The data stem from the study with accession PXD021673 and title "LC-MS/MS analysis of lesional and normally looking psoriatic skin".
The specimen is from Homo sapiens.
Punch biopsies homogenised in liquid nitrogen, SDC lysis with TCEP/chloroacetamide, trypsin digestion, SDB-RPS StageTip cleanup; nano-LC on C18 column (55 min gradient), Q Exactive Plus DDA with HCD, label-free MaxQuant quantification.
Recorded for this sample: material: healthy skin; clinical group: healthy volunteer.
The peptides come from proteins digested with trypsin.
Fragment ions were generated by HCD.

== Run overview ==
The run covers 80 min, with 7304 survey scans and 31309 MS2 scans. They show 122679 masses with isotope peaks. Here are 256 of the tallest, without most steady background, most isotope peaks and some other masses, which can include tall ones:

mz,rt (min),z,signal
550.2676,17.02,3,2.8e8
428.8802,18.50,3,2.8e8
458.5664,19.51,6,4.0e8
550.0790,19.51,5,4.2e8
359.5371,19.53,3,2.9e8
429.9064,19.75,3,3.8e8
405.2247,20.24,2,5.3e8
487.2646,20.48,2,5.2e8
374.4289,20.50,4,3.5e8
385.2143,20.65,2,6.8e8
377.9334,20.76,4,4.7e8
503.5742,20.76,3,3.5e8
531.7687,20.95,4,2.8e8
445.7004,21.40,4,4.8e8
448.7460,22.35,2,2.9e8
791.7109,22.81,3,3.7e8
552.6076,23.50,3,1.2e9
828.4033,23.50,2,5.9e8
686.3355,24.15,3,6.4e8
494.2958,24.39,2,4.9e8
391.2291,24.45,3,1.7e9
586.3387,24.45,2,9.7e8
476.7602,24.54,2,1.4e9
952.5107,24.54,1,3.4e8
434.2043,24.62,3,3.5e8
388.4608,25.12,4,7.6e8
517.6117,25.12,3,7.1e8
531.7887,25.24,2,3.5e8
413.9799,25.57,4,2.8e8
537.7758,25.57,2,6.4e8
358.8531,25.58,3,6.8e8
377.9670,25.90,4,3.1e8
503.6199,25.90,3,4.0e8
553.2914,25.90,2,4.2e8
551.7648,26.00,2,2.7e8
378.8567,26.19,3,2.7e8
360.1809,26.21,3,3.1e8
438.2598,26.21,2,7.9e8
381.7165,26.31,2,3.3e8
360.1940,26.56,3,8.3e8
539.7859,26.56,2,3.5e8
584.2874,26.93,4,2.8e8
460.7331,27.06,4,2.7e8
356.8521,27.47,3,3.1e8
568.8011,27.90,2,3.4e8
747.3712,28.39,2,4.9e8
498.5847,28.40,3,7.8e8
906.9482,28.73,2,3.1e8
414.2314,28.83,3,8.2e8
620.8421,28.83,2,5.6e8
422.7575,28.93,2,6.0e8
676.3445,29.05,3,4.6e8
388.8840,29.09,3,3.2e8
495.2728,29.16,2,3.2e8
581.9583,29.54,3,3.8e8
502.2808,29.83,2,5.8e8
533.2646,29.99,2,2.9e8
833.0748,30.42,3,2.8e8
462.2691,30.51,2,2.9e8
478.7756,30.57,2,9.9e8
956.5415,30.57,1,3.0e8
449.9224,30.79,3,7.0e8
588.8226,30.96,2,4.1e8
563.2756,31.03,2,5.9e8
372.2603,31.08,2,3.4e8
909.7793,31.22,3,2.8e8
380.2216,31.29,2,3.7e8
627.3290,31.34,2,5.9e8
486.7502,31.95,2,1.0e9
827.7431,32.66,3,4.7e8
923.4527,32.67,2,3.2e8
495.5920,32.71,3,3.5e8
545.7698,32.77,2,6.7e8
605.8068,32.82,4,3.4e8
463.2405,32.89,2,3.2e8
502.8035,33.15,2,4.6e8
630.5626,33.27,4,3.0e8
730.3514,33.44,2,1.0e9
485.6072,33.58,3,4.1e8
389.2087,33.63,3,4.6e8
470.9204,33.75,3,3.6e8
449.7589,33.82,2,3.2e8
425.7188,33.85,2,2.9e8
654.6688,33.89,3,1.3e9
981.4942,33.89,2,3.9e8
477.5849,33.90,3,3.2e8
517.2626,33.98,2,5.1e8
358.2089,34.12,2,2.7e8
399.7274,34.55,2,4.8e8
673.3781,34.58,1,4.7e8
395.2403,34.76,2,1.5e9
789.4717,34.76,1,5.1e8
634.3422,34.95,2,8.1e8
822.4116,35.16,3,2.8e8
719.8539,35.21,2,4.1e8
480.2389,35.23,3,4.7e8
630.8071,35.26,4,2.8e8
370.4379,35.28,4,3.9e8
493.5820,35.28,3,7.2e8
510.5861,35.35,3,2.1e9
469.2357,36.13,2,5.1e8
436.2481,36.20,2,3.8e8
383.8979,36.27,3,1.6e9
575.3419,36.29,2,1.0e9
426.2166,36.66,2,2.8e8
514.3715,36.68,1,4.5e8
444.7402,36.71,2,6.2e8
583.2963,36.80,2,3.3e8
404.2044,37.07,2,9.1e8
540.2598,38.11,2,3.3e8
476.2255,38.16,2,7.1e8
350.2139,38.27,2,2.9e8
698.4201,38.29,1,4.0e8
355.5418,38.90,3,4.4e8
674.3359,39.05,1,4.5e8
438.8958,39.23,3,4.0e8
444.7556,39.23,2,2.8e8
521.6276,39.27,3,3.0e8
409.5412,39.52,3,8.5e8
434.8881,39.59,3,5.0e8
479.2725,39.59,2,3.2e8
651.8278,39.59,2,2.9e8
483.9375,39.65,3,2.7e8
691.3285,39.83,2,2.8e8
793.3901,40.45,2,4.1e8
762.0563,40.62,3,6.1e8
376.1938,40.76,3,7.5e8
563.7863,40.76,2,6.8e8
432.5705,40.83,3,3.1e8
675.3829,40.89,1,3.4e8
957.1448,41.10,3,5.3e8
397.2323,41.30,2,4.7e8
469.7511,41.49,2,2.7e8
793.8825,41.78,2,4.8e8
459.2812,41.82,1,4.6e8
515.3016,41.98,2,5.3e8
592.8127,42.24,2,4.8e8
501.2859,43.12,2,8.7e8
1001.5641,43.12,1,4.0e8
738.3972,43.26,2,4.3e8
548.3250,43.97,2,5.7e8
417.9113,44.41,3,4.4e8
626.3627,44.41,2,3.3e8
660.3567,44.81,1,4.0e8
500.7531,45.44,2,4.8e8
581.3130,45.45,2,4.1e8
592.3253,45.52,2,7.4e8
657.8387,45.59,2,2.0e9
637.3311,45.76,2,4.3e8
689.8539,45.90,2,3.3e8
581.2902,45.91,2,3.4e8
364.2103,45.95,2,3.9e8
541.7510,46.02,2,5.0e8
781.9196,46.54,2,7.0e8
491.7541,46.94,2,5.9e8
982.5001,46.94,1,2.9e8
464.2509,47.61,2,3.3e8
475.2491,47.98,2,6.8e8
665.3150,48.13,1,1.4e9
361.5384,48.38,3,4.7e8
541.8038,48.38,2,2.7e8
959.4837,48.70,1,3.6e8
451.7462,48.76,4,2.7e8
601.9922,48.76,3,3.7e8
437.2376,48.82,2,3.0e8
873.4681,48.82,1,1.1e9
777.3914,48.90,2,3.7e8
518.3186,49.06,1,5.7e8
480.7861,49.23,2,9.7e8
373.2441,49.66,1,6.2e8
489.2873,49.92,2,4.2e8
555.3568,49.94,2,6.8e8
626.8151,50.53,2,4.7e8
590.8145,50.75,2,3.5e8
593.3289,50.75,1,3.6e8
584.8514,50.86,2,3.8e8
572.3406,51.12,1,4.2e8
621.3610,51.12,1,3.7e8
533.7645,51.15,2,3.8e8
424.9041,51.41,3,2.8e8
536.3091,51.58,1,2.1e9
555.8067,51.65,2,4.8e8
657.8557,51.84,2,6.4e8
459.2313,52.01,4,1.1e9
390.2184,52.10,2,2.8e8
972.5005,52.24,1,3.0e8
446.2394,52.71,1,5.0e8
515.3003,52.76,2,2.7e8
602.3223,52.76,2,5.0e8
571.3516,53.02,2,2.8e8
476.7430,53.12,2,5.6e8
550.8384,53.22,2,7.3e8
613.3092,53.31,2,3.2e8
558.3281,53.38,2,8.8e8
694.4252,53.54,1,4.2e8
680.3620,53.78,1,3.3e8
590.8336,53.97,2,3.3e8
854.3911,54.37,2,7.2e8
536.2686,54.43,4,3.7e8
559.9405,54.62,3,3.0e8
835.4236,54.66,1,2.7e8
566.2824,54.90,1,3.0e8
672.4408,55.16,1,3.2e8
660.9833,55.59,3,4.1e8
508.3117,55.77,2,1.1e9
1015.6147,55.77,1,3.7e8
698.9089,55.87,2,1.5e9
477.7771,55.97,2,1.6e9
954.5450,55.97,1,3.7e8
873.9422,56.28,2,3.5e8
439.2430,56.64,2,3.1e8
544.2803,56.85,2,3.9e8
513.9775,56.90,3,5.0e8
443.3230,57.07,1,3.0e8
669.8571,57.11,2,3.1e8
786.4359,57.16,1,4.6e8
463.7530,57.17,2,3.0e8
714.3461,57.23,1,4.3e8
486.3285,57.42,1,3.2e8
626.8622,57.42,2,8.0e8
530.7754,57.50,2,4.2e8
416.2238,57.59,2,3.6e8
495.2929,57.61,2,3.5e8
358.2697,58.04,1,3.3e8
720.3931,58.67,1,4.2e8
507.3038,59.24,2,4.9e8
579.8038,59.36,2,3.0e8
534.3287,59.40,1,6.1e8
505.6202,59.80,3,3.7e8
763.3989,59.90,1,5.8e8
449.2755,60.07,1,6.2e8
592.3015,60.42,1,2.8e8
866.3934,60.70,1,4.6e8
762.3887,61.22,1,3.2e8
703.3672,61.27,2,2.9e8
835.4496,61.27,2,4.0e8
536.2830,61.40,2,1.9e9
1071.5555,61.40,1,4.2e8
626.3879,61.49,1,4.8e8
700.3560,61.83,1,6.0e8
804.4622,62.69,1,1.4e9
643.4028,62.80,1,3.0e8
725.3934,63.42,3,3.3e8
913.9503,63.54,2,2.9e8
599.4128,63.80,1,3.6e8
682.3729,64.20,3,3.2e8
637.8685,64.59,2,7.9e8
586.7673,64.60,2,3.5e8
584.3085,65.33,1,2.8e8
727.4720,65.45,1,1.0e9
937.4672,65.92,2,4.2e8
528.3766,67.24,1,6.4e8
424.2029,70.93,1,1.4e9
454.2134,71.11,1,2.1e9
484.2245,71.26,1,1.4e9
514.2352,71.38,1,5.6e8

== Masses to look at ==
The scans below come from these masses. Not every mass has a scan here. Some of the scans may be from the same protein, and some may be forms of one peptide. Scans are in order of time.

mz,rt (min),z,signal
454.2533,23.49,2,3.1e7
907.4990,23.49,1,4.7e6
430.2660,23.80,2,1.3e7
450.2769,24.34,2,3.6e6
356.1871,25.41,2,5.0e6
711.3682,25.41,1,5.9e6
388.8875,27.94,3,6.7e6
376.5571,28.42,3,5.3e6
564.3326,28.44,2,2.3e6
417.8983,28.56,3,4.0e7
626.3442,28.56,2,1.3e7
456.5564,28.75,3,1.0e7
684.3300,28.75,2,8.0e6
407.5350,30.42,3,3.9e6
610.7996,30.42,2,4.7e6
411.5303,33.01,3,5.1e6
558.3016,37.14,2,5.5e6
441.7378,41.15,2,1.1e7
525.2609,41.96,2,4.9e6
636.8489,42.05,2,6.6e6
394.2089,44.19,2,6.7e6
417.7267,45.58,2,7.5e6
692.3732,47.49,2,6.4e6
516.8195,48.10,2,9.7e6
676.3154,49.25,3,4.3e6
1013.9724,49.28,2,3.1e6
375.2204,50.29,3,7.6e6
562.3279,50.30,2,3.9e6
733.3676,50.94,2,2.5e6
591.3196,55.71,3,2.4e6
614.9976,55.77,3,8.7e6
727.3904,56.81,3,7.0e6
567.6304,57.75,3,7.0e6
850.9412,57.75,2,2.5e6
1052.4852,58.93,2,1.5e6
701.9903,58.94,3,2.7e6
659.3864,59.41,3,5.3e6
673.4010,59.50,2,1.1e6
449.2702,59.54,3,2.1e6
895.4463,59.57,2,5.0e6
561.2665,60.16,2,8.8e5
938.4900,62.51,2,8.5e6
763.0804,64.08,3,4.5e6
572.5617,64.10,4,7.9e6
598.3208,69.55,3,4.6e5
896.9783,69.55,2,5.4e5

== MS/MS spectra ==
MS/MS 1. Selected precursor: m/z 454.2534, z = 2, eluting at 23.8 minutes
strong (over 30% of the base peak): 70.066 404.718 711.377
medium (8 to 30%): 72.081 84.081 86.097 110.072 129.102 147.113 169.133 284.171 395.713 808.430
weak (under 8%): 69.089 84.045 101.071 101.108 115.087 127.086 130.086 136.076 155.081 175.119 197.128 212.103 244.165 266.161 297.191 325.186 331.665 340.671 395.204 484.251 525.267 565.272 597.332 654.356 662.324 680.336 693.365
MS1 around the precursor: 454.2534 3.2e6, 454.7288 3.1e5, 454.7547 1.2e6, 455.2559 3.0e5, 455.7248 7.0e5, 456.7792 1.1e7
Matched peaks:
mz,ion
147.113,y1 +K
284.171,y2 +H
484.251,y4 +AE
597.332,y5 +L
654.356,y6 +G
711.377,y7 +G
808.430,y8 +P
404.718,y8^2
197.128,b2 +VP
129.102,y1-H2O
130.086,y1-NH3
266.161,y2-H2O
395.204,y3-H2O
693.365,y7-H2O
395.713,y8-H2O^2
169.133,a2
127.086,int(PG-CO)
155.081,int(PG)
212.103,int(PGG)
325.186,int(PGGL)
525.267,int(PGGLAE)
70.066,imm(P)
72.081,imm(V)
84.045,imm(E-H2O)
84.081,imm(K-NH3)
86.097,imm(L/I)
101.108,imm(K)
110.072,imm(H)
Peptide: VPGGLAEHK
Est. probability: 99%
Alternative assignments: none in contention

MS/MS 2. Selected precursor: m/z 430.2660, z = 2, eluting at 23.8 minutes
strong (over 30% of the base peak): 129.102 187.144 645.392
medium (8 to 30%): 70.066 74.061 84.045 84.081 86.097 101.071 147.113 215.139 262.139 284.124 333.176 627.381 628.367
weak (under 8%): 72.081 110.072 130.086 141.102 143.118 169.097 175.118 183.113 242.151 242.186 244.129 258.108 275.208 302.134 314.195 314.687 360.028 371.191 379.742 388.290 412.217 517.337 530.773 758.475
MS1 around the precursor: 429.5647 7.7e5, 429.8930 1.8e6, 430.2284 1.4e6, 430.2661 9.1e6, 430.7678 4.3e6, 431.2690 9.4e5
Matched peaks:
mz,ion
147.113,y1 +K
275.208,y2 +K
388.290,y3 +L
517.337,y4 +E
645.392,y5 +Q
758.475,y6 +L
379.742,y6^2
215.139,b2 +TL
129.102,y1-H2O
130.086,y1-NH3
627.381,y5-H2O
628.367,y5-NH3
314.195,y5-H2O^2
314.687,y5-NH3^2
74.061,a1
187.144,a2
242.151,int(LQ)
242.186,int(LK)
258.108,int(QE)
371.191,int(LQE)
84.045,imm(E-H2O)
84.081,imm(K-NH3)
86.097,imm(L/I)
101.071,imm(Q)
Peptide: TLQELKK
Est. probability: 99%
Alternative assignments: none in contention

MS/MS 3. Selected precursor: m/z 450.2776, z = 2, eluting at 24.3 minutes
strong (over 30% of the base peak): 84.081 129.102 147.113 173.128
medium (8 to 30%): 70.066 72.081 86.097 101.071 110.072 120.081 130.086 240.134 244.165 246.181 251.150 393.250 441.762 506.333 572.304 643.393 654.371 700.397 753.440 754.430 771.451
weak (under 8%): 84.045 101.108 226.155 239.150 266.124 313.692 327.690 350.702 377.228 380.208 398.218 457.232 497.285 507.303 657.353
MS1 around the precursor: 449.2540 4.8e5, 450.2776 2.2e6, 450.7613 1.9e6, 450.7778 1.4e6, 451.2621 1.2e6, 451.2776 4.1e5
Matched peaks:
mz,ion
147.113,y1 +K
246.181,y2 +V
393.250,y3 +F
506.333,y4 +L
643.393,y5 +H
771.451,y6 +Q
507.303,b4
654.371,b5 +F
327.690,b5^2
753.440,b6 +V
377.228,b6^2
129.102,y1-H2O
130.086,y1-NH3
754.430,y6-NH3
239.150,b2-H2O
240.134,b2-NH3
101.108,a1
441.762,p-NH3^2
251.150,int(HL)
266.124,int(QH)
398.218,int(HLF)
497.285,int(HLFV)
72.081,imm(V)
84.045,imm(Q-NH3)
84.081,imm(K-NH3)
86.097,imm(L/I)
101.071,imm(Q)
110.072,imm(H)
120.081,imm(F)
Peptide: KQHLFVK
Est. probability: 99%
Alternative assignments: none in contention

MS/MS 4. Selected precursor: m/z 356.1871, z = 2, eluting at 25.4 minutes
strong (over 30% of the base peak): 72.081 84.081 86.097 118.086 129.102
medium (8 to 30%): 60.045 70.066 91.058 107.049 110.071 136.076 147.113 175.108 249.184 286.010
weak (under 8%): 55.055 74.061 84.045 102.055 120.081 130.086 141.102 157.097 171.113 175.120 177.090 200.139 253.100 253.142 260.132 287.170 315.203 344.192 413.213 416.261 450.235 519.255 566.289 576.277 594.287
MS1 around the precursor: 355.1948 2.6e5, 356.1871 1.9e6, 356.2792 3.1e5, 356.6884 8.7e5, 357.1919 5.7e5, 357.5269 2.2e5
Matched peaks:
mz,ion
118.086,y1 +V
175.108,y2 +G
200.139,b2 +KA
287.170,b3 +S
450.235,b4 +Y
594.287,b6 +SG
157.097,y2-H2O
519.255,b5-H2O
260.132,b5-H2O^2
576.277,b6-H2O
566.289,a6
60.045,imm(S)
72.081,imm(V)
84.081,imm(K-NH3)
136.076,imm(Y)
Peptide: KASYSGV
Est. probability: 98%
Alternative assignments: none in contention

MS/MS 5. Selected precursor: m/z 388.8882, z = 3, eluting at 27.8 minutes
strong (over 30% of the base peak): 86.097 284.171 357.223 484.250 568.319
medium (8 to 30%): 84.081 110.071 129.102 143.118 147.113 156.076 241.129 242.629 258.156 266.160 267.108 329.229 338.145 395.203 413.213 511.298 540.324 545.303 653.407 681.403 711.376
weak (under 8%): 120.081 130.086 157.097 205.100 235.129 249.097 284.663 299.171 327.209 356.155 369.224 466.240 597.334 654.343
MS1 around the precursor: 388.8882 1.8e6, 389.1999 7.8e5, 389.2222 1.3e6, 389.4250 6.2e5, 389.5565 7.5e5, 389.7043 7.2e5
Against scan 1, this peptide measures about 257.15 Da heavier. Shared peaks include scan 1's y1, y2, y4, y5 and y7.
Matched peaks:
mz,ion
147.113,y1 +K
284.171,y2 +H
413.213,y3 +E
484.250,y4 +A
242.629,y4^2
597.334,y5 +L
299.171,y5^2
711.376,y7 +GG
258.156,b2 +TR
357.223,b3 +V
511.298,b5 +PG
568.319,b6 +G
284.663,b6^2
681.403,b7 +L
129.102,y1-H2O
130.086,y1-NH3
266.160,y2-H2O
395.203,y3-H2O
466.240,y4-H2O
241.129,b2-NH3
329.229,a3
540.324,a6
653.407,a7
249.097,int(EH-H2O)
267.108,int(EH)
338.145,int(AEH)
84.081,imm(K-NH3)
86.097,imm(L/I)
110.071,imm(H)
Peptide: TRVPGGLAEHK
Est. probability: 99%
Alternative assignments: none in contention

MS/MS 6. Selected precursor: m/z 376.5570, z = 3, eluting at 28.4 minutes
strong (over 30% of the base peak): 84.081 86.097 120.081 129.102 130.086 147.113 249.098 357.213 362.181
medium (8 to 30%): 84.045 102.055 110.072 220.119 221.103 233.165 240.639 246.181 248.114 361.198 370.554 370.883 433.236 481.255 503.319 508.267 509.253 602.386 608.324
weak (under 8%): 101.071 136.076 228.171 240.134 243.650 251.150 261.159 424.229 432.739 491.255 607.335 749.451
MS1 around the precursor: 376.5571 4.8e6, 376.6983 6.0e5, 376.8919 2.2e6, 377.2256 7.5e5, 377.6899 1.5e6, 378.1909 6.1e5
Matched peaks:
mz,ion
147.113,y1 +K
246.181,y2 +V
503.319,y4 +KE
602.386,y5 +V
749.451,y6 +F
129.102,y1-H2O
130.086,y1-NH3
228.171,y2-H2O
357.213,y3-H2O
243.650,y4-NH3^2
248.114,b2-H2O
249.098,b2-NH3
361.198,b3-H2O
362.181,b3-NH3
508.267,b4-H2O
509.253,b4-NH3
607.335,b5-H2O
608.324,b5-NH3
432.739,b7-H2O^2
433.236,b7-NH3^2
101.071,a1
370.554,p-H2O^3
370.883,p-NH3^3
233.165,int(LF-CO)
251.150,int(HL)
261.159,int(LF)
84.045,imm(E-H2O)
84.081,imm(K-NH3)
86.097,imm(L/I)
102.055,imm(E)
110.072,imm(H)
120.081,imm(F)
Peptide: QHLFVKEVK
Est. probability: 99%
Alternative assignments: none in contention

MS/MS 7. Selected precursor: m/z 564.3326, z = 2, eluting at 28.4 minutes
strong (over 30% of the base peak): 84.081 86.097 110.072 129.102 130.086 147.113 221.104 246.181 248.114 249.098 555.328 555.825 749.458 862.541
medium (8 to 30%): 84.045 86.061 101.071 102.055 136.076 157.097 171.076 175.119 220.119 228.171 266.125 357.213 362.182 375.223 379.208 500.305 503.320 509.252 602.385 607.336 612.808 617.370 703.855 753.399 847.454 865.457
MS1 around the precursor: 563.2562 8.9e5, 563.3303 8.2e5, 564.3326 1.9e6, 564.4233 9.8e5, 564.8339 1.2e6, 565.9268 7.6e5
The same neutral mass as scan 6, in a different charge state and at about the same time. The peaks in common include scan 6's y1, y2, y4, y5 and y6.
Matched peaks:
mz,ion
147.113,y1 +K
246.181,y2 +V
375.223,y3 +E
503.320,y4 +K
602.385,y5 +V
749.458,y6 +F
862.541,y7 +L
500.305,y8^2 +H
266.125,b2 +QH
379.208,b3 +L
129.102,y1-H2O
130.086,y1-NH3
228.171,y2-H2O
357.213,y3-H2O
248.114,b2-H2O
249.098,b2-NH3
362.182,b3-NH3
509.252,b4-NH3
607.336,b5-H2O
865.457,b7-NH3
101.071,a1
555.328,p-H2O^2
555.825,p-NH3^2
84.045,imm(E-H2O)
84.081,imm(K-NH3)
86.097,imm(L/I)
102.055,imm(E)
110.072,imm(H)
Peptide: QHLFVKEVK
Est. probability: 99%
Alternative assignments: none in contention

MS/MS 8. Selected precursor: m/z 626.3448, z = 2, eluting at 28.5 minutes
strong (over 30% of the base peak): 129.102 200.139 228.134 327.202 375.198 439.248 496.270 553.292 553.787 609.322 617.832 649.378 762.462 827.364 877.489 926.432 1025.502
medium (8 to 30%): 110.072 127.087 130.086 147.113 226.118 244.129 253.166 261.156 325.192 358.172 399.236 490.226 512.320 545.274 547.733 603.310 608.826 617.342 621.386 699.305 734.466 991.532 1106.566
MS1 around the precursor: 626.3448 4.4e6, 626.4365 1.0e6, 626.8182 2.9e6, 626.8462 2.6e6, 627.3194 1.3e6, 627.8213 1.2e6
Matched peaks:
mz,ion
147.113,y1 +K
261.156,y2 +N
375.198,y3 +N
490.226,y4 +D
603.310,y5 +L
399.236,b3 +LRE
512.320,b4 +L
649.378,b5 +H
325.192,b5^2
762.462,b6 +L
877.489,b7 +D
439.248,b7^2
991.532,b8 +N
496.270,b8^2
553.292,b9^2 +N
129.102,y1-H2O
130.086,y1-NH3
244.129,y2-NH3
358.172,y3-NH3
253.166,b2-NH3
621.386,a5
734.466,a6
617.342,p-H2O^2
617.832,p-NH3^2
110.072,imm(H)
Peptide: LRELHLDNNK
Est. probability: 99%
Alternative assignments: none in contention

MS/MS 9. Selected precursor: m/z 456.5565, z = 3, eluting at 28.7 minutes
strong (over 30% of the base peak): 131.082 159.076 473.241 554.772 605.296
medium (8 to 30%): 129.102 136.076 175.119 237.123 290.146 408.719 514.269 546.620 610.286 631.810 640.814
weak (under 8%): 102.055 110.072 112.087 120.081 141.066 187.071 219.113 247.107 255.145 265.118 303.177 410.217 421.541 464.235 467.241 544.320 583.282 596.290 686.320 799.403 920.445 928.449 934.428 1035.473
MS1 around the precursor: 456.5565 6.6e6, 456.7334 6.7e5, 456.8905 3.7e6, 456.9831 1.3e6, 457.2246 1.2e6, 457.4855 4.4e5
Matched peaks:
mz,ion
175.119,y1 +R
290.146,y2 +D
408.719,y6^2
473.241,y7^2 +E
554.772,y8^2 +Y
605.296,y9^2 +T
640.814,y10^2 +A
159.076,b2 +SA
686.320,y5-NH3
799.403,y6-NH3
928.449,y7-NH3
464.235,y7-H2O^2
596.290,y9-H2O^2
631.810,y10-H2O^2
141.066,b2-H2O
131.082,a2
237.123,int(TY-CO)
247.107,int(TY-H2O)
265.118,int(TY)
102.055,imm(E)
112.087,imm(R-NH3)
136.076,imm(Y)
Peptide: SATYELQREDR
Est. probability: 99%
Alternative assignments: none in contention

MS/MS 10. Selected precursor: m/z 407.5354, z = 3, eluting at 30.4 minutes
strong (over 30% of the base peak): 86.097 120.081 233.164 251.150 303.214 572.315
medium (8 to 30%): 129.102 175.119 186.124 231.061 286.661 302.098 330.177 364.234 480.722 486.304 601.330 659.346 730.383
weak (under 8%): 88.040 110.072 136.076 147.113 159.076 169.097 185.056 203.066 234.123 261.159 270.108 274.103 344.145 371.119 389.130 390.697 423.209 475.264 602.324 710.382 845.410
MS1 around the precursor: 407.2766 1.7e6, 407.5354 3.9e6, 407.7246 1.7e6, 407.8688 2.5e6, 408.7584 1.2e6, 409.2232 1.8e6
Matched peaks:
mz,ion
175.119,y1 +R
303.214,y2 +K
475.264,y4 +GD
572.315,y5 +P
286.661,y5^2
659.346,y6 +S
330.177,y6^2
730.383,y7 +A
845.410,y8 +D
423.209,y8^2
480.722,y9^2 +D
261.159,b2 +FL
233.164,a2
159.076,int(AS)
203.066,int(DD-CO)
231.061,int(DD)
270.108,int(PGD)
274.103,int(DAS)
302.098,int(DDA)
344.145,int(LDD)
389.130,int(DDAS)
86.097,imm(L/I)
88.040,imm(D)
120.081,imm(F)
Peptide: FLDDASPGDKR
Est. probability: 99%
Alternative assignments: none in contention

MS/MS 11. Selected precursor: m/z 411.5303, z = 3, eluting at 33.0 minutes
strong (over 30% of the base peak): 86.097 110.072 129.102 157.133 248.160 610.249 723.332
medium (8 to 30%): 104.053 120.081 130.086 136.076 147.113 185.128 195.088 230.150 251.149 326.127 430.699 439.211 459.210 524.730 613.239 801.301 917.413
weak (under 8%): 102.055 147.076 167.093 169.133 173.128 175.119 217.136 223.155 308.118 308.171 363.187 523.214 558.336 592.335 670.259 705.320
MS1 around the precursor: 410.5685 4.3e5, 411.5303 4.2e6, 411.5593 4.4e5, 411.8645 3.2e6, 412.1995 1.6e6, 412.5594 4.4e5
Matched peaks:
mz,ion
147.113,y1 +K
248.160,y2 +T
363.187,y3 +D
523.214,y4 +C[Carbamidomethyl]
610.249,y5 +S
723.332,y6 +L
430.699,y7^2 +H
917.413,y8 +G
459.210,y8^2
524.730,y9^2 +M
185.128,b2 +AL
129.102,y1-H2O
130.086,y1-NH3
230.150,y2-H2O
705.320,y6-H2O
157.133,a2
167.093,int(GH-CO)
195.088,int(GH)
223.155,int(HL-CO)
251.149,int(HL)
308.171,int(GHL)
326.127,int(MGH)
439.211,int(LMGH)
86.097,imm(L/I)
104.053,imm(M)
110.072,imm(H)
Peptide: ALMGHLSC[Carbamidomethyl]DTK
Est. probability: 99%
Alternative assignments: none in contention

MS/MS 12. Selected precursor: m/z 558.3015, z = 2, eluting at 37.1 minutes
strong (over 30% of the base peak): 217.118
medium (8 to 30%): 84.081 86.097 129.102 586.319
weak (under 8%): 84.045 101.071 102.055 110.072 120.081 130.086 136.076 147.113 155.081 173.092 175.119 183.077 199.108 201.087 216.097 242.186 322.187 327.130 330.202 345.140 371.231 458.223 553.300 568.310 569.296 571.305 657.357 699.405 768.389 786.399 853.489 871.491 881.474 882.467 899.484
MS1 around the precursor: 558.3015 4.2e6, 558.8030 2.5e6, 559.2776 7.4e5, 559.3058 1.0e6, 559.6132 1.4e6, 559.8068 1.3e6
Matched peaks:
mz,ion
217.118,y2 +PT
330.202,y3 +L
201.087,b2 +EA
571.305,b5 +LKE
786.399,b7 +SQ
899.484,b8 +L
199.108,y2-H2O
183.077,b2-H2O
553.300,b5-H2O
768.389,b7-H2O
881.474,b8-H2O
102.055,a1
173.092,a2
871.491,a8
216.097,int(SQ)
242.186,int(LK)
327.130,int(ESQ-H2O)
345.140,int(ESQ)
371.231,int(LKE)
458.223,int(ESQL)
84.045,imm(E-H2O)
84.081,imm(K-NH3)
86.097,imm(L/I)
101.071,imm(Q)
Peptide: EALKESQLPT
Est. probability: 80%
Alternative assignments: none in contention

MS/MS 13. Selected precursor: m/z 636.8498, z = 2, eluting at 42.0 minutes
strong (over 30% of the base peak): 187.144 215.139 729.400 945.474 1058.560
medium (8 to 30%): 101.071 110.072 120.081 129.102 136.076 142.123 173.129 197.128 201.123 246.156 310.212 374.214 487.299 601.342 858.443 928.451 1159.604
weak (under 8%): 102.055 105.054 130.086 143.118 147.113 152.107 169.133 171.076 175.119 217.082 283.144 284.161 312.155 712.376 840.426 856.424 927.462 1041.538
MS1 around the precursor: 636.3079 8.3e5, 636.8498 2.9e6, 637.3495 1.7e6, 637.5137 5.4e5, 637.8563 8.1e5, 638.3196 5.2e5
Matched peaks:
mz,ion
246.156,y2 +RA
374.214,y3 +Q
487.299,y4 +I
601.342,y5 +N
729.400,y6 +Q
858.443,y7 +E
945.474,y8 +S
1058.560,y9 +I
1159.604,y10 +T
215.139,b2 +LT
712.376,y6-NH3
840.426,y7-H2O
927.462,y8-H2O
928.451,y8-NH3
1041.538,y9-NH3
197.128,b2-H2O
310.212,b3-H2O
187.144,a2
173.129,int(IS-CO)
201.123,int(IS)
217.082,int(SE)
101.071,imm(Q)
102.055,imm(E)
Peptide: LTISEQNIQRA
Est. probability: 99%
Alternative assignments: none in contention

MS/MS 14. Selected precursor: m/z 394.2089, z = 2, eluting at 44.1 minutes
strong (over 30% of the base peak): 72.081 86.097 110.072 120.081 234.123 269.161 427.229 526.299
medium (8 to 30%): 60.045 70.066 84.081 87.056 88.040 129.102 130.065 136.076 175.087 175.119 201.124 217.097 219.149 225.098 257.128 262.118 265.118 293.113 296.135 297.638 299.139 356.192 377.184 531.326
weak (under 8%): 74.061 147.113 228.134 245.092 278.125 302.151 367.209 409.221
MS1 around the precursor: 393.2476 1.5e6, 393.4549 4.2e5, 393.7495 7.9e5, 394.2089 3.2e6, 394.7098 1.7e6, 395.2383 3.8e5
Matched peaks:
mz,ion
269.161,y2 +HI
356.192,y3 +S
427.229,y4 +A
526.299,y5 +V
262.118,b2 +NF
409.221,y4-H2O
245.092,b2-NH3
87.056,a1
234.123,a2
225.098,int(SH)
278.125,int(ASH-H2O)
296.135,int(ASH)
60.045,imm(S)
72.081,imm(V)
86.097,imm(L/I)
110.072,imm(H)
120.081,imm(F)
Peptide: NFVASHI
Est. probability: 95%
Alternative assignments: none in contention

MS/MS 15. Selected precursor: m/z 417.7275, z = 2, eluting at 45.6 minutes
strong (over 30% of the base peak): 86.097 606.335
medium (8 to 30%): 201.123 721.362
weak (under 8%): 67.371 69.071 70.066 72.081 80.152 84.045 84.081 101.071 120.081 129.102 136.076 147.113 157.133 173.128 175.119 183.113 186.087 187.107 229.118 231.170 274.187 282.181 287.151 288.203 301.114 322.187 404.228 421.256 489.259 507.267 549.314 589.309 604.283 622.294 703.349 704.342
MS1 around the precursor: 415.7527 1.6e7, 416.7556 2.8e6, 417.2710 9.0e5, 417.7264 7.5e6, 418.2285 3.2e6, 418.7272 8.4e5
Matched peaks:
mz,ion
274.187,y2 +RV
421.256,y3 +F
549.314,y4 +Q
606.335,y5 +G
721.362,y6 +D
229.118,b2 +ID
404.228,y3-NH3
589.309,y5-NH3
703.349,y6-H2O
704.342,y6-NH3
201.123,a2
186.087,int(GQ)
301.114,int(DGQ)
489.259,int(GQFR)
72.081,imm(V)
84.045,imm(Q-NH3)
86.097,imm(L/I)
101.071,imm(Q)
120.081,imm(F)
Peptide: IDGQFRV
Est. probability: 99%
Alternative assignments: none in contention

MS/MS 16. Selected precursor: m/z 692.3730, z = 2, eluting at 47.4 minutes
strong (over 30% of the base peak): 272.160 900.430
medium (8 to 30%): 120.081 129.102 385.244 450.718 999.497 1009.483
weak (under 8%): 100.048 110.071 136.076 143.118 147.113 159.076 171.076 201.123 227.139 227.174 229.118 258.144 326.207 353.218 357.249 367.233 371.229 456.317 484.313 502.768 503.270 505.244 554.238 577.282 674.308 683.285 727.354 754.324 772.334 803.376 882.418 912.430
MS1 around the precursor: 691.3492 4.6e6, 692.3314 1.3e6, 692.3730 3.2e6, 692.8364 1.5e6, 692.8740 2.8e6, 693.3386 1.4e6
Matched peaks:
mz,ion
147.113,y1 +K
577.282,y5
803.376,y7 +PE
900.430,y8 +P
450.718,y8^2
999.497,y9 +V
159.076,b2 +SA
272.160,b3 +L
385.244,b4 +L
484.313,b5 +V
129.102,y1-H2O
201.123,y2-NH3
882.418,y8-H2O
367.233,b4-H2O
357.249,a4
456.317,a5
227.174,int(LL)
683.285,int(PPETEE)
Peptide: SALLVPPETEEAK
Est. probability: 99%
Alternative assignments: none in contention

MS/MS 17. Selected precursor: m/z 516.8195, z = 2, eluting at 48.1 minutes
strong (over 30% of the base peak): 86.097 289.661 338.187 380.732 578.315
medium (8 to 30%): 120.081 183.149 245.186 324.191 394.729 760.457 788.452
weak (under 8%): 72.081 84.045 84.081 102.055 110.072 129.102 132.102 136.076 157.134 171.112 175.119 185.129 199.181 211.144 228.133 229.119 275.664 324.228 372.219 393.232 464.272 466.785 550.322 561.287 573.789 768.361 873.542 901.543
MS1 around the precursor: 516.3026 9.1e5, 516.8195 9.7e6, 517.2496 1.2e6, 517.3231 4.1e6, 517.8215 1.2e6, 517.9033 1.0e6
Matched peaks:
mz,ion
132.102,y1 +I
245.186,y2 +L
393.232,b3 +RVH
464.272,b4 +A
578.315,b5 +N
289.661,b5^2
338.187,b6^2 +P
788.452,b7 +L
394.729,b7^2
901.543,b8 +L
561.287,b5-NH3
550.322,a5
760.457,a7
873.542,a8
183.149,int(PL-CO)
211.144,int(PL)
324.228,int(PLL)
72.081,imm(V)
86.097,imm(L/I)
110.072,imm(H)
Peptide: RVHANPLLI
Est. probability: 99%
Alternative assignments: none in contention

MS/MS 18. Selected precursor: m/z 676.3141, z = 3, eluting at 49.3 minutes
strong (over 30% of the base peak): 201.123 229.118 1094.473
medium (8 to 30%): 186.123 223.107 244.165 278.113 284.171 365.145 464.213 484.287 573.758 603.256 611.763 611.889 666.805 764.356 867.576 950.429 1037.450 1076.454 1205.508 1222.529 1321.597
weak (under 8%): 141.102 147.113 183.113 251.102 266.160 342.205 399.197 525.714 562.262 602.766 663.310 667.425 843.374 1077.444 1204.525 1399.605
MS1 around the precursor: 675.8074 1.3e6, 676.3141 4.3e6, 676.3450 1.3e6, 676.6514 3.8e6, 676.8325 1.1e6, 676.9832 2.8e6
Matched peaks:
mz,ion
147.113,y1 +K
284.171,y2 +H
399.197,y3 +D
562.262,y4 +Y
663.310,y5 +T
764.356,y6 +T
950.429,y8 +GE
1037.450,y9 +S
1094.473,y10 +G
1222.529,y11 +Q
611.763,y11^2
1321.597,y12 +V
843.374,y15^2 +SYN
229.118,b2 +DL
342.205,b3 +L
266.160,y2-H2O
1076.454,y10-H2O
1077.444,y10-NH3
1204.525,y11-H2O
1205.508,y11-NH3
602.766,y11-H2O^2
603.256,y11-NH3^2
201.123,a2
223.107,int(SY-CO)
251.102,int(SY)
278.113,int(YN)
365.145,int(SYN)
464.213,int(SYNV)
Peptide: DLLSYNVQGSGETTYDHK
Est. probability: 99%
Alternative assignments: none in contention

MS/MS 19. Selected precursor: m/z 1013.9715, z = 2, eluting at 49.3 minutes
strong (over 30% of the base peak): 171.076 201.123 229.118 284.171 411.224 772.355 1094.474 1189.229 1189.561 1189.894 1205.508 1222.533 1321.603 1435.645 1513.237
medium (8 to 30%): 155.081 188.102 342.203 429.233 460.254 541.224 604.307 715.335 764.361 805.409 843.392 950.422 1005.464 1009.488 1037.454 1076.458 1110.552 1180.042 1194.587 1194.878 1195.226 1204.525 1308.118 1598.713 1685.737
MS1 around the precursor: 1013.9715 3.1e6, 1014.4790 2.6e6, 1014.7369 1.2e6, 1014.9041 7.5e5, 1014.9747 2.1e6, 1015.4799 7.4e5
Same neutral mass as scan 18, in a different charge state and at about the same time. Recurring here: scan 18's b3, y2, y6, y8, y9, y10, y11 and y12.
Matched peaks:
mz,ion
284.171,y2 +HK
764.361,y6
950.422,y8 +GE
1037.454,y9 +S
1094.474,y10 +G
1222.533,y11 +Q
1321.603,y12 +V
1435.645,y13 +N
1598.713,y14 +Y
1685.737,y15 +S
229.118,b2 +DL
342.203,b3 +L
429.233,b4 +S
805.409,b7 +YNV
1076.458,y10-H2O
1204.525,y11-H2O
1205.508,y11-NH3
411.224,b4-H2O
201.123,a2
1005.464,p-NH3^2
Peptide: DLLSYNVQGSGETTYDHK
Est. probability: 99%
Alternative assignments: none in contention

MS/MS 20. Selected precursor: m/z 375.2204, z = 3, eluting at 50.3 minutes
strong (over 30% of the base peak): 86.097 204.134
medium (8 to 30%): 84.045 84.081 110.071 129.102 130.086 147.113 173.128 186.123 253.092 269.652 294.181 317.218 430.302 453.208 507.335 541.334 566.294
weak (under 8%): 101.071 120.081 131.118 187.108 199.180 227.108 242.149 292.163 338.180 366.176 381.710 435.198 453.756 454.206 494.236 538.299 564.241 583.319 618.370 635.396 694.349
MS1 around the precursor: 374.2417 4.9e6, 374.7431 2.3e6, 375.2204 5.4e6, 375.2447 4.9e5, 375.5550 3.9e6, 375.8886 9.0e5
Matched peaks:
mz,ion
147.113,y1 +K
204.134,y2 +G
317.218,y3 +L
430.302,y4 +L
338.180,b3 +SLH
453.208,b4 +D
227.108,b4^2
566.294,b5 +L
694.349,b6 +Q
129.102,y1-H2O
130.086,y1-NH3
186.123,y2-H2O
187.108,y2-NH3
541.334,y5-NH3
453.756,y8-NH3^2
435.198,b4-H2O
173.128,a2
538.299,a5
242.149,int(LQ)
253.092,int(HD)
366.176,int(LHD)
494.236,int(HDLQ)
84.045,imm(Q-NH3)
84.081,imm(K-NH3)
86.097,imm(L/I)
101.071,imm(Q)
110.071,imm(H)
Peptide: SLHDLQLLGK
Est. probability: 99%
Alternative assignments: none in contention

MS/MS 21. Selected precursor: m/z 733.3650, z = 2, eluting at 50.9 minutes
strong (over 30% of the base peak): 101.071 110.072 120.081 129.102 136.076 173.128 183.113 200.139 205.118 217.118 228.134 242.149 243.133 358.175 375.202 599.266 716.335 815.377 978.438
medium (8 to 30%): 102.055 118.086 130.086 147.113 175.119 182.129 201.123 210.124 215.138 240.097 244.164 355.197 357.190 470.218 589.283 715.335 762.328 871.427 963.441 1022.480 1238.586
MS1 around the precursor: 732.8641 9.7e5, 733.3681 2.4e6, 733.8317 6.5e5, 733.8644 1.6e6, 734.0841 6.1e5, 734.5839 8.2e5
Matched peaks:
mz,ion
217.118,y2 +PT
589.283,y5 +KDE
815.377,y7 +PE
978.438,y8 +Y
1238.586,y10 +FL
228.134,b2 +QV
375.202,b3 +F
102.055,y1-H2O
210.124,b2-H2O
357.190,b3-H2O
358.175,b3-NH3
101.071,a1
200.139,a2
355.197,int(PEK)
599.266,int(PEKDE)
120.081,imm(F)
136.076,imm(Y)
Peptide: QVFLYPEKDEPT
Est. probability: 99%
Alternative assignments: none in contention

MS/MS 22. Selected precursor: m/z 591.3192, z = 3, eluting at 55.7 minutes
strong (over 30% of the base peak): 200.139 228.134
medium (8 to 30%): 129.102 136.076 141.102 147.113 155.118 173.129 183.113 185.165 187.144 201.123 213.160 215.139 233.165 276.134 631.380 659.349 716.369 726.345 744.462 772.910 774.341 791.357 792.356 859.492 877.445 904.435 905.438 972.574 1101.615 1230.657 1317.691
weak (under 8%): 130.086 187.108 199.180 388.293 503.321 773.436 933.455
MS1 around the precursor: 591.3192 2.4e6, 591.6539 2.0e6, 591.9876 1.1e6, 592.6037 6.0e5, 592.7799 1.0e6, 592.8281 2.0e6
Matched peaks:
mz,ion
147.113,y1 +K
388.293,y3 +LK
503.321,y4 +D
631.380,y5 +Q
744.462,y6 +I
859.492,y7 +D
972.574,y8 +L
1101.615,y9 +E
1230.657,y10 +E
1317.691,y11 +S
659.349,y11^2
716.369,y12^2 +N
772.910,y13^2 +L
228.134,b2 +NI
129.102,y1-H2O
130.086,y1-NH3
200.139,a2
Peptide: NILNSEELDIQDLKK
Est. probability: 99%
Alternative assignments: none in contention

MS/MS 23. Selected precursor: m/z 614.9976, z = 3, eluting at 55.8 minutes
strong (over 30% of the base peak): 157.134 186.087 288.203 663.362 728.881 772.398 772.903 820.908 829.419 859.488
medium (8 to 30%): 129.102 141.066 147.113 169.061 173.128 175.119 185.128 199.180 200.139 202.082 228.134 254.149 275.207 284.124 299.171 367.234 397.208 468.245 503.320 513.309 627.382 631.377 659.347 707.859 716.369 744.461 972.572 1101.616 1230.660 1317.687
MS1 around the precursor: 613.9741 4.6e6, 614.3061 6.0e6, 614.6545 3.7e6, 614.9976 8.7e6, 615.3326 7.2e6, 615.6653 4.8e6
Compared with scan 22, this peptide measures about 71.04 Da heavier. Recurring here: scan 22's y6, y7, y8, y9, y10, y11, y11^2 and y12^2. Moved by the same mass: scan 22's b2 to 299.171 (b3 here).
Matched peaks:
mz,ion
147.113,y1 +K
275.207,y2 +K
503.320,y4 +DL
631.377,y5 +Q
744.461,y6 +I
859.488,y7 +D
972.572,y8 +L
1101.616,y9 +E
1230.660,y10 +E
1317.687,y11 +S
659.347,y11^2
716.369,y12^2 +N
186.087,b2 +AN
299.171,b3 +I
129.102,y1-H2O
707.859,y12-NH3^2
169.061,b2-NH3
200.139,int(NI-CO)
202.082,int(NS)
228.134,int(NI)
Peptide: ANILNSEELDIQDLKK
Est. probability: 99%
Alternative assignments: none in contention

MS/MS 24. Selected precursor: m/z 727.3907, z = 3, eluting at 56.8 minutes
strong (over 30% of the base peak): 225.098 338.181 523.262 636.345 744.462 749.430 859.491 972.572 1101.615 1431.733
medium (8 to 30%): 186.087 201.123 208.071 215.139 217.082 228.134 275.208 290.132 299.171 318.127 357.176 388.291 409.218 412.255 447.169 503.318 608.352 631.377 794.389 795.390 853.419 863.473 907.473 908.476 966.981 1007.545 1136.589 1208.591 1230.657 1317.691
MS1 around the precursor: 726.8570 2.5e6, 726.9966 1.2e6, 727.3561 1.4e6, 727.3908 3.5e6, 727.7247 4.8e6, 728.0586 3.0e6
Against scan 23, the neutral mass is about 337.18 Da heavier. The peaks in common include scan 23's y4, y5, y6, y7, y8, y9, y10 and y11. Moved by the same mass: that scan's b2 to 523.262 (b5 here), b3 to 636.345 (b6 here).
Matched peaks:
mz,ion
275.208,y2 +KK
388.291,y3 +L
503.318,y4 +D
631.377,y5 +Q
744.462,y6 +I
859.491,y7 +D
972.572,y8 +L
1101.615,y9 +E
1230.657,y10 +E
1317.691,y11 +S
1431.733,y12 +N
225.098,b2 +SH
338.181,b3 +I
409.218,b4 +A
523.262,b5 +N
636.345,b6 +I
749.430,b7 +L
863.473,b8 +N
1208.591,b11 +SEE
608.352,a6
186.087,int(AN)
217.082,int(SE)
228.134,int(NI)
299.171,int(IAN)
357.176,int(DIQ)
412.255,int(IANI)
Peptide: SHIANILNSEELDIQDLKK
Est. probability: 99%
Alternative assignments: none in contention

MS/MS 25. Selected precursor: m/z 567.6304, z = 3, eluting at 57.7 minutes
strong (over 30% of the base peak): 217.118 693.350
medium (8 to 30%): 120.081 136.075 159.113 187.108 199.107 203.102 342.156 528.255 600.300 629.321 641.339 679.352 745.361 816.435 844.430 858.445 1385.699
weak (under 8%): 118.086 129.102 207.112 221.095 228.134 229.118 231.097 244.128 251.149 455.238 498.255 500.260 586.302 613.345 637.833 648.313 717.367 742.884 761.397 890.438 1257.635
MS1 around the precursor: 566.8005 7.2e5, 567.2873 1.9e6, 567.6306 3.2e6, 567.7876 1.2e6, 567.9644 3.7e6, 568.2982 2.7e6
Matched peaks:
mz,ion
217.118,y2 +PT
187.108,b2 +SV
244.128,b3 +G
528.255,b5 +FH
641.339,b6 +L
1257.635,b11
629.321,b11^2
1385.699,b12 +Q
693.350,b12^2
742.884,b13^2 +V
199.107,y2-H2O
858.445,y7-H2O
159.113,a2
500.260,a5
613.345,a6
228.134,int(QV)
251.149,int(HL)
342.156,int(GFH)
455.238,int(GFHL)
745.361,int(PSREFQ)
120.081,imm(F)
Peptide: SVGFHLPSREFQVPT
Est. probability: 99%
Alternative assignments: none in contention

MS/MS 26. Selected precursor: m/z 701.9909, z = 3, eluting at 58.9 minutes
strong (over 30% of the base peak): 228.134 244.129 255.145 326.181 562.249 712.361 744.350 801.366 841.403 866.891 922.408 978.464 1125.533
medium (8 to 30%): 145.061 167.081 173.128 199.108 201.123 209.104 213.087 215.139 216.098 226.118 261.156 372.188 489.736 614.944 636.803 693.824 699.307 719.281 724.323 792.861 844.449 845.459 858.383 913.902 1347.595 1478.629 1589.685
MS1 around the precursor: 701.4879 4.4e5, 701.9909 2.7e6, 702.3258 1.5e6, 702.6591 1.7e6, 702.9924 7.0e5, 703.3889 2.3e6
Matched peaks:
mz,ion
255.145,y2 +HV
326.181,y3 +A
712.361,y7
841.403,y8 +E
978.464,y9 +H
489.736,y9^2
1125.533,y10 +F
636.803,y11^2 +F
693.824,y12^2 +N
744.350,y13^2 +T
801.366,y14^2 +N
866.891,y15^2 +M
145.061,b2 +SG
244.129,b3 +V
372.188,b4 +Q
792.861,y14-NH3^2
858.383,y15-NH3^2
922.408,y16-NH3^2
226.118,b3-H2O
209.104,int(AH)
216.098,int(NT)
228.134,int(VQ)
Peptide: SGVQMNTNFFHESGLEAHV
Est. probability: 99%
Alternative assignments: none in contention

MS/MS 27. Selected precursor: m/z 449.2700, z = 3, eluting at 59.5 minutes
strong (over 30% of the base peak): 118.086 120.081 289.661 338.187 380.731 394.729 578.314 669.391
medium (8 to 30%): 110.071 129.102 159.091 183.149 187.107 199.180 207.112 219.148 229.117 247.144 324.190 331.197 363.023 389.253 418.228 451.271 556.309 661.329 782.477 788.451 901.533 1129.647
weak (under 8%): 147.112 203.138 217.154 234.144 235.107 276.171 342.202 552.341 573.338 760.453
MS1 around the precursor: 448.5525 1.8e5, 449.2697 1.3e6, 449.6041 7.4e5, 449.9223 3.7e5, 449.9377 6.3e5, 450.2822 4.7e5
Relative to scan 17, this peptide measures about 313.16 Da heavier. Recurring here: scan 17's b5, b5^2, b6^2, b7, b7^2 and b8.
Matched peaks:
mz,ion
118.086,y1 +V
217.154,y2 +V
578.314,b5
289.661,b5^2
338.187,b6^2 +P
788.451,b7 +L
394.729,b7^2
901.533,b8 +L
451.271,b8^2
1129.647,b10 +ID
120.081,b2-NH3^2
760.453,a7
229.117,int(ID)
342.202,int(LID)
552.341,int(PLLID)
110.071,imm(H)
Peptide: RVHANPLLIDVV
Est. probability: 99%
Alternative assignments: none in contention

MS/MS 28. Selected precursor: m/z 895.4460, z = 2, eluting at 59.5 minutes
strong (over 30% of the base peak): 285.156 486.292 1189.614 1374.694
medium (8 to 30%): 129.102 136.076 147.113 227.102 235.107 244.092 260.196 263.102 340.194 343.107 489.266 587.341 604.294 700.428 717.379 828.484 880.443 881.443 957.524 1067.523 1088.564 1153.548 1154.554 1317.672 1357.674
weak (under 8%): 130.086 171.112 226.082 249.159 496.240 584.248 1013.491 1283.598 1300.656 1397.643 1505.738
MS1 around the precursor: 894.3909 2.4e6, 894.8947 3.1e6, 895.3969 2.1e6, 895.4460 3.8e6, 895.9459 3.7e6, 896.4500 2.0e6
Matched peaks:
mz,ion
147.113,y1 +K
260.196,y2 +L
486.292,y4 +PE
587.341,y5 +T
700.428,y6 +L
828.484,y7 +Q
957.524,y8 +E
1088.564,y9 +M
1189.614,y10 +T
1317.672,y11 +Q
1374.694,y12 +G
1505.738,y13 +M
171.112,b2 +IG
285.156,b3 +N
129.102,y1-H2O
130.086,y1-NH3
1300.656,y11-NH3
1357.674,y12-NH3
584.248,b6-NH3
227.102,int(PE)
Peptide: IGNMGQTMEQLTPELK
Est. probability: 99%
Alternative assignments: none in contention

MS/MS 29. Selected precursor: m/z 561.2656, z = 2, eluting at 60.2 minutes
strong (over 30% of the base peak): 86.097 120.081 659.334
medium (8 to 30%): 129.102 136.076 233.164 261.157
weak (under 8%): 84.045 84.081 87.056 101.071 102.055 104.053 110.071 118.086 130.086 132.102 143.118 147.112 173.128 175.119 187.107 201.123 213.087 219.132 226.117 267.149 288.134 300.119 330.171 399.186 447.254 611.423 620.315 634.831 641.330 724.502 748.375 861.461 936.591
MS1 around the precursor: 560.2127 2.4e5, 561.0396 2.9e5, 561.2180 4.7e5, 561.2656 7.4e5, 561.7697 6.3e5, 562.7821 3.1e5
Matched peaks:
mz,ion
147.112,y1 +K
261.157,y2 +N
447.254,y4 +SV
659.334,y6 +PD
330.171,y6^2
129.102,y1-H2O
130.086,y1-NH3
84.045,a1
288.134,a3
187.107,int(SV)
213.087,int(PD)
300.119,int(PDS)
399.186,int(PDSV)
84.081,imm(K-NH3)
87.056,imm(N)
101.071,imm(Q)
120.081,imm(F)
Peptide: [Gln->pyro-Glu]-QGFFPDSVNK
Est. probability: 50%
Alternative assignments: none in contention

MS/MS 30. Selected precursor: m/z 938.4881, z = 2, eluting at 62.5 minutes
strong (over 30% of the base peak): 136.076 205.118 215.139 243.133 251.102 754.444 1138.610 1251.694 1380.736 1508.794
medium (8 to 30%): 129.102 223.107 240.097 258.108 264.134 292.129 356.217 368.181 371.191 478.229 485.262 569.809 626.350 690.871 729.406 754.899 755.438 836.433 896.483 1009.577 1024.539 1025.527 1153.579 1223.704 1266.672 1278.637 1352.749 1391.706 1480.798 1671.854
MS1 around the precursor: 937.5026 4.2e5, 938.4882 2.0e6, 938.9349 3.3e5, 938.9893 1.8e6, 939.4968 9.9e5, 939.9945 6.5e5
Matched peaks:
mz,ion
205.118,y2 +SV
368.181,y3 +Y
1278.637,y11
1391.706,y12 +L
243.133,b2 +LE
356.217,b3 +L
485.262,b4 +E
754.444,b6 +LR
1138.610,b10
569.809,b10^2
1251.694,b11 +I
626.350,b11^2
1380.736,b12 +E
690.871,b12^2
1508.794,b13 +Q
754.899,b13^2
1671.854,b14 +Y
836.433,b14^2
478.229,y4-H2O
215.139,a2
1223.704,a11
1352.749,a12
1480.798,a13
223.107,int(YS-CO)
240.097,int(EQ-H2O)
251.102,int(YS)
258.108,int(EQ)
264.134,int(QY-CO)
292.129,int(QY)
371.191,int(IEQ)
136.076,imm(Y)
Peptide: LELELRPTGEIEQYSV
Est. probability: 99%
Alternative assignments: none in contention

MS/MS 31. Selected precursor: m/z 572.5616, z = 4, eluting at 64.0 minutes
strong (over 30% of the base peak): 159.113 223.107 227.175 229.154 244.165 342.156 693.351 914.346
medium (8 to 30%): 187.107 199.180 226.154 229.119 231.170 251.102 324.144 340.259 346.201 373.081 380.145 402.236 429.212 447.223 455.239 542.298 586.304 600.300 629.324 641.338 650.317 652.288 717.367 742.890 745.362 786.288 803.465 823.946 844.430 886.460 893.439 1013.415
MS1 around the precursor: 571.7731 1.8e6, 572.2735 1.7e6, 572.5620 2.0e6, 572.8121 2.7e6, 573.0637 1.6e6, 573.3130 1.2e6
Compared with scan 25, the neutral mass is about 586.35 Da heavier. The peaks in common include that scan's b2, b6, b11^2, b12^2 and b13^2. Shifted by that mass: scan 25's y2 to 803.465 (y7 here).
Matched peaks:
mz,ion
244.165,y2 +PK
803.465,y7
402.236,y7^2
823.946,y14^2
187.107,b2 +SV
641.338,b6
629.324,b11^2
693.351,b12^2 +Q
742.890,b13^2 +V
226.154,y2-H2O
159.113,a2
342.156,int(GFH)
447.223,int(PTFT)
455.239,int(GFHL)
745.362,int(PSREFQ)
Peptide: SVGFHLPSREFQVPTFTIPK
Est. probability: 90%
Alternative assignments: none in contention

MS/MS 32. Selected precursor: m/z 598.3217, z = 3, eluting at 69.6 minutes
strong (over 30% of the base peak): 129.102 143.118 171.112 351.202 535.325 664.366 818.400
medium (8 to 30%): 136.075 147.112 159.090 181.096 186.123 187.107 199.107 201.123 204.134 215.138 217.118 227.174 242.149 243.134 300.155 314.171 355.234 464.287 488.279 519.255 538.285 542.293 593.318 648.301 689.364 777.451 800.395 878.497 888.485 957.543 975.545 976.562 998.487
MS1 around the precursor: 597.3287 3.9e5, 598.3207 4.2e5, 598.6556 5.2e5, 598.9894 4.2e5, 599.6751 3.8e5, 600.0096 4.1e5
Matched peaks:
mz,ion
147.112,y1 +K
204.134,y2 +G
351.202,y3 +F
464.287,y4 +L
535.325,y5 +A
664.366,y6 +E
777.451,y7 +L
878.497,y8 +T
975.545,y9 +P
488.279,y9^2
171.112,b2 +GL
300.155,b3 +E
542.293,b6 +GKG
689.364,b7 +F
818.400,b8 +E
129.102,y1-H2O
186.123,y2-H2O
187.107,y2-NH3
957.543,y9-H2O
800.395,b8-H2O
998.487,b10-H2O
143.118,a2
181.096,int(PT-H2O)
199.107,int(PT)
215.138,int(TL)
243.134,int(LE)
314.171,int(LEA)
Peptide: GLEGKGFEPTLEALFGK
Est. probability: 99%
Alternative assignments: none in contention

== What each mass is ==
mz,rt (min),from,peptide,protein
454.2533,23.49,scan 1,VPGGLAEHK,DCN
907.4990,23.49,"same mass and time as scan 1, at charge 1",VPGGLAEHK,DCN
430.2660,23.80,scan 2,TLQELKK,APOB
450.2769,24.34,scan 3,KQHLFVK,APOB
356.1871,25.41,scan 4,KASYSGV,DCN
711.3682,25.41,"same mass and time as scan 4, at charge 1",KASYSGV,DCN
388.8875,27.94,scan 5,TRVPGGLAEHK,DCN
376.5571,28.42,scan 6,QHLFVKEVK,APOB
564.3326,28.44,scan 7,QHLFVKEVK,APOB
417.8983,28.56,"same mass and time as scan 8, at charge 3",LRELHLDNNK,DCN (or a close relative)
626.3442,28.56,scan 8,LRELHLDNNK,DCN (or a close relative)
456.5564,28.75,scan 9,SATYELQREDR,APOB
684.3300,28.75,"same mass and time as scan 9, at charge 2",SATYELQREDR,APOB
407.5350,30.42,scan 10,FLDDASPGDKR,APOB
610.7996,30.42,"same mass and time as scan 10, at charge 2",FLDDASPGDKR,APOB
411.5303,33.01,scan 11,ALMGHLSC[Carbamidomethyl]DTK,APOB
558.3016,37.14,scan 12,EALKESQLPT (uncertain),"APOB, if the peptide is right"
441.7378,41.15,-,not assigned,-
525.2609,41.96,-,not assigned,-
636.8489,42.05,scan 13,LTISEQNIQRA,APOB
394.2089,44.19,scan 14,NFVASHI,APOB
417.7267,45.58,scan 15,IDGQFRV,APOB
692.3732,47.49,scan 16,SALLVPPETEEAK,APOB
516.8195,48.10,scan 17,RVHANPLLI,APOB
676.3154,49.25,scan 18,DLLSYNVQGSGETTYDHK,APOB
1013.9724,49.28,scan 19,DLLSYNVQGSGETTYDHK,APOB
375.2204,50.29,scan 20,SLHDLQLLGK,APOB
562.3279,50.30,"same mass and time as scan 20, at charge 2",SLHDLQLLGK,APOB
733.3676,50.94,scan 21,QVFLYPEKDEPT,APOB
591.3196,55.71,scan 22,NILNSEELDIQDLKK,APOB
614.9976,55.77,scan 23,ANILNSEELDIQDLKK,APOB
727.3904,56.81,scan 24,SHIANILNSEELDIQDLKK,APOB
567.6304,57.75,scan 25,SVGFHLPSREFQVPT,APOB
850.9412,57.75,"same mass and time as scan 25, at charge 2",SVGFHLPSREFQVPT,APOB
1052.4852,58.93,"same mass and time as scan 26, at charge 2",SGVQMNTNFFHESGLEAHV,APOB
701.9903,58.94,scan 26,SGVQMNTNFFHESGLEAHV,APOB
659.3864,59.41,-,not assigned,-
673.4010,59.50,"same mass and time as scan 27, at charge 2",RVHANPLLIDVV,APOB
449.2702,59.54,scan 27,RVHANPLLIDVV,APOB
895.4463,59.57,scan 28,IGNMGQTMEQLTPELK,APOB
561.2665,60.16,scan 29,[Gln->pyro-Glu]-QGFFPDSVNK (only a guess),"APOB, if the peptide is right"
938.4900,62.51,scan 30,LELELRPTGEIEQYSV,APOB
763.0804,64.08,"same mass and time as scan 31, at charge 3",SVGFHLPSREFQVPTFTIPK,APOB
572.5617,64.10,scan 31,SVGFHLPSREFQVPTFTIPK,APOB
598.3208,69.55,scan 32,GLEGKGFEPTLEALFGK,APOB
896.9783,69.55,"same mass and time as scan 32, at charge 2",GLEGKGFEPTLEALFGK,APOB

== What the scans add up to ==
- Scans 1, 4, 5 and 8: 4 peptides of Decorin (DCN, P07585). These scans cover residues 271-280, 282-292 and 321-327 of its 359 residues. 1 of the peptides could also come from a close relative.
- Scans 2, 3, 6, 7, 9, 10, 11, 13, 14, 15, 16, 17, 18, 19, 20, 21, 22, 23, 24, 25, 26, 27, 28, 30, 31 and 32: 24 peptides of Apolipoprotein B-100 (APOB, P04114). These scans cover residues 140-151, 162-174, 328-345, 400-411, 492-507, 548-558, 591-613, 691-707, 788-797, 897-915, 1001-1027, 1105-1115, 1325-1344, 1398-1415 and 1476-1492 of its 4563 residues. Scans 12 and 29 may belong here too.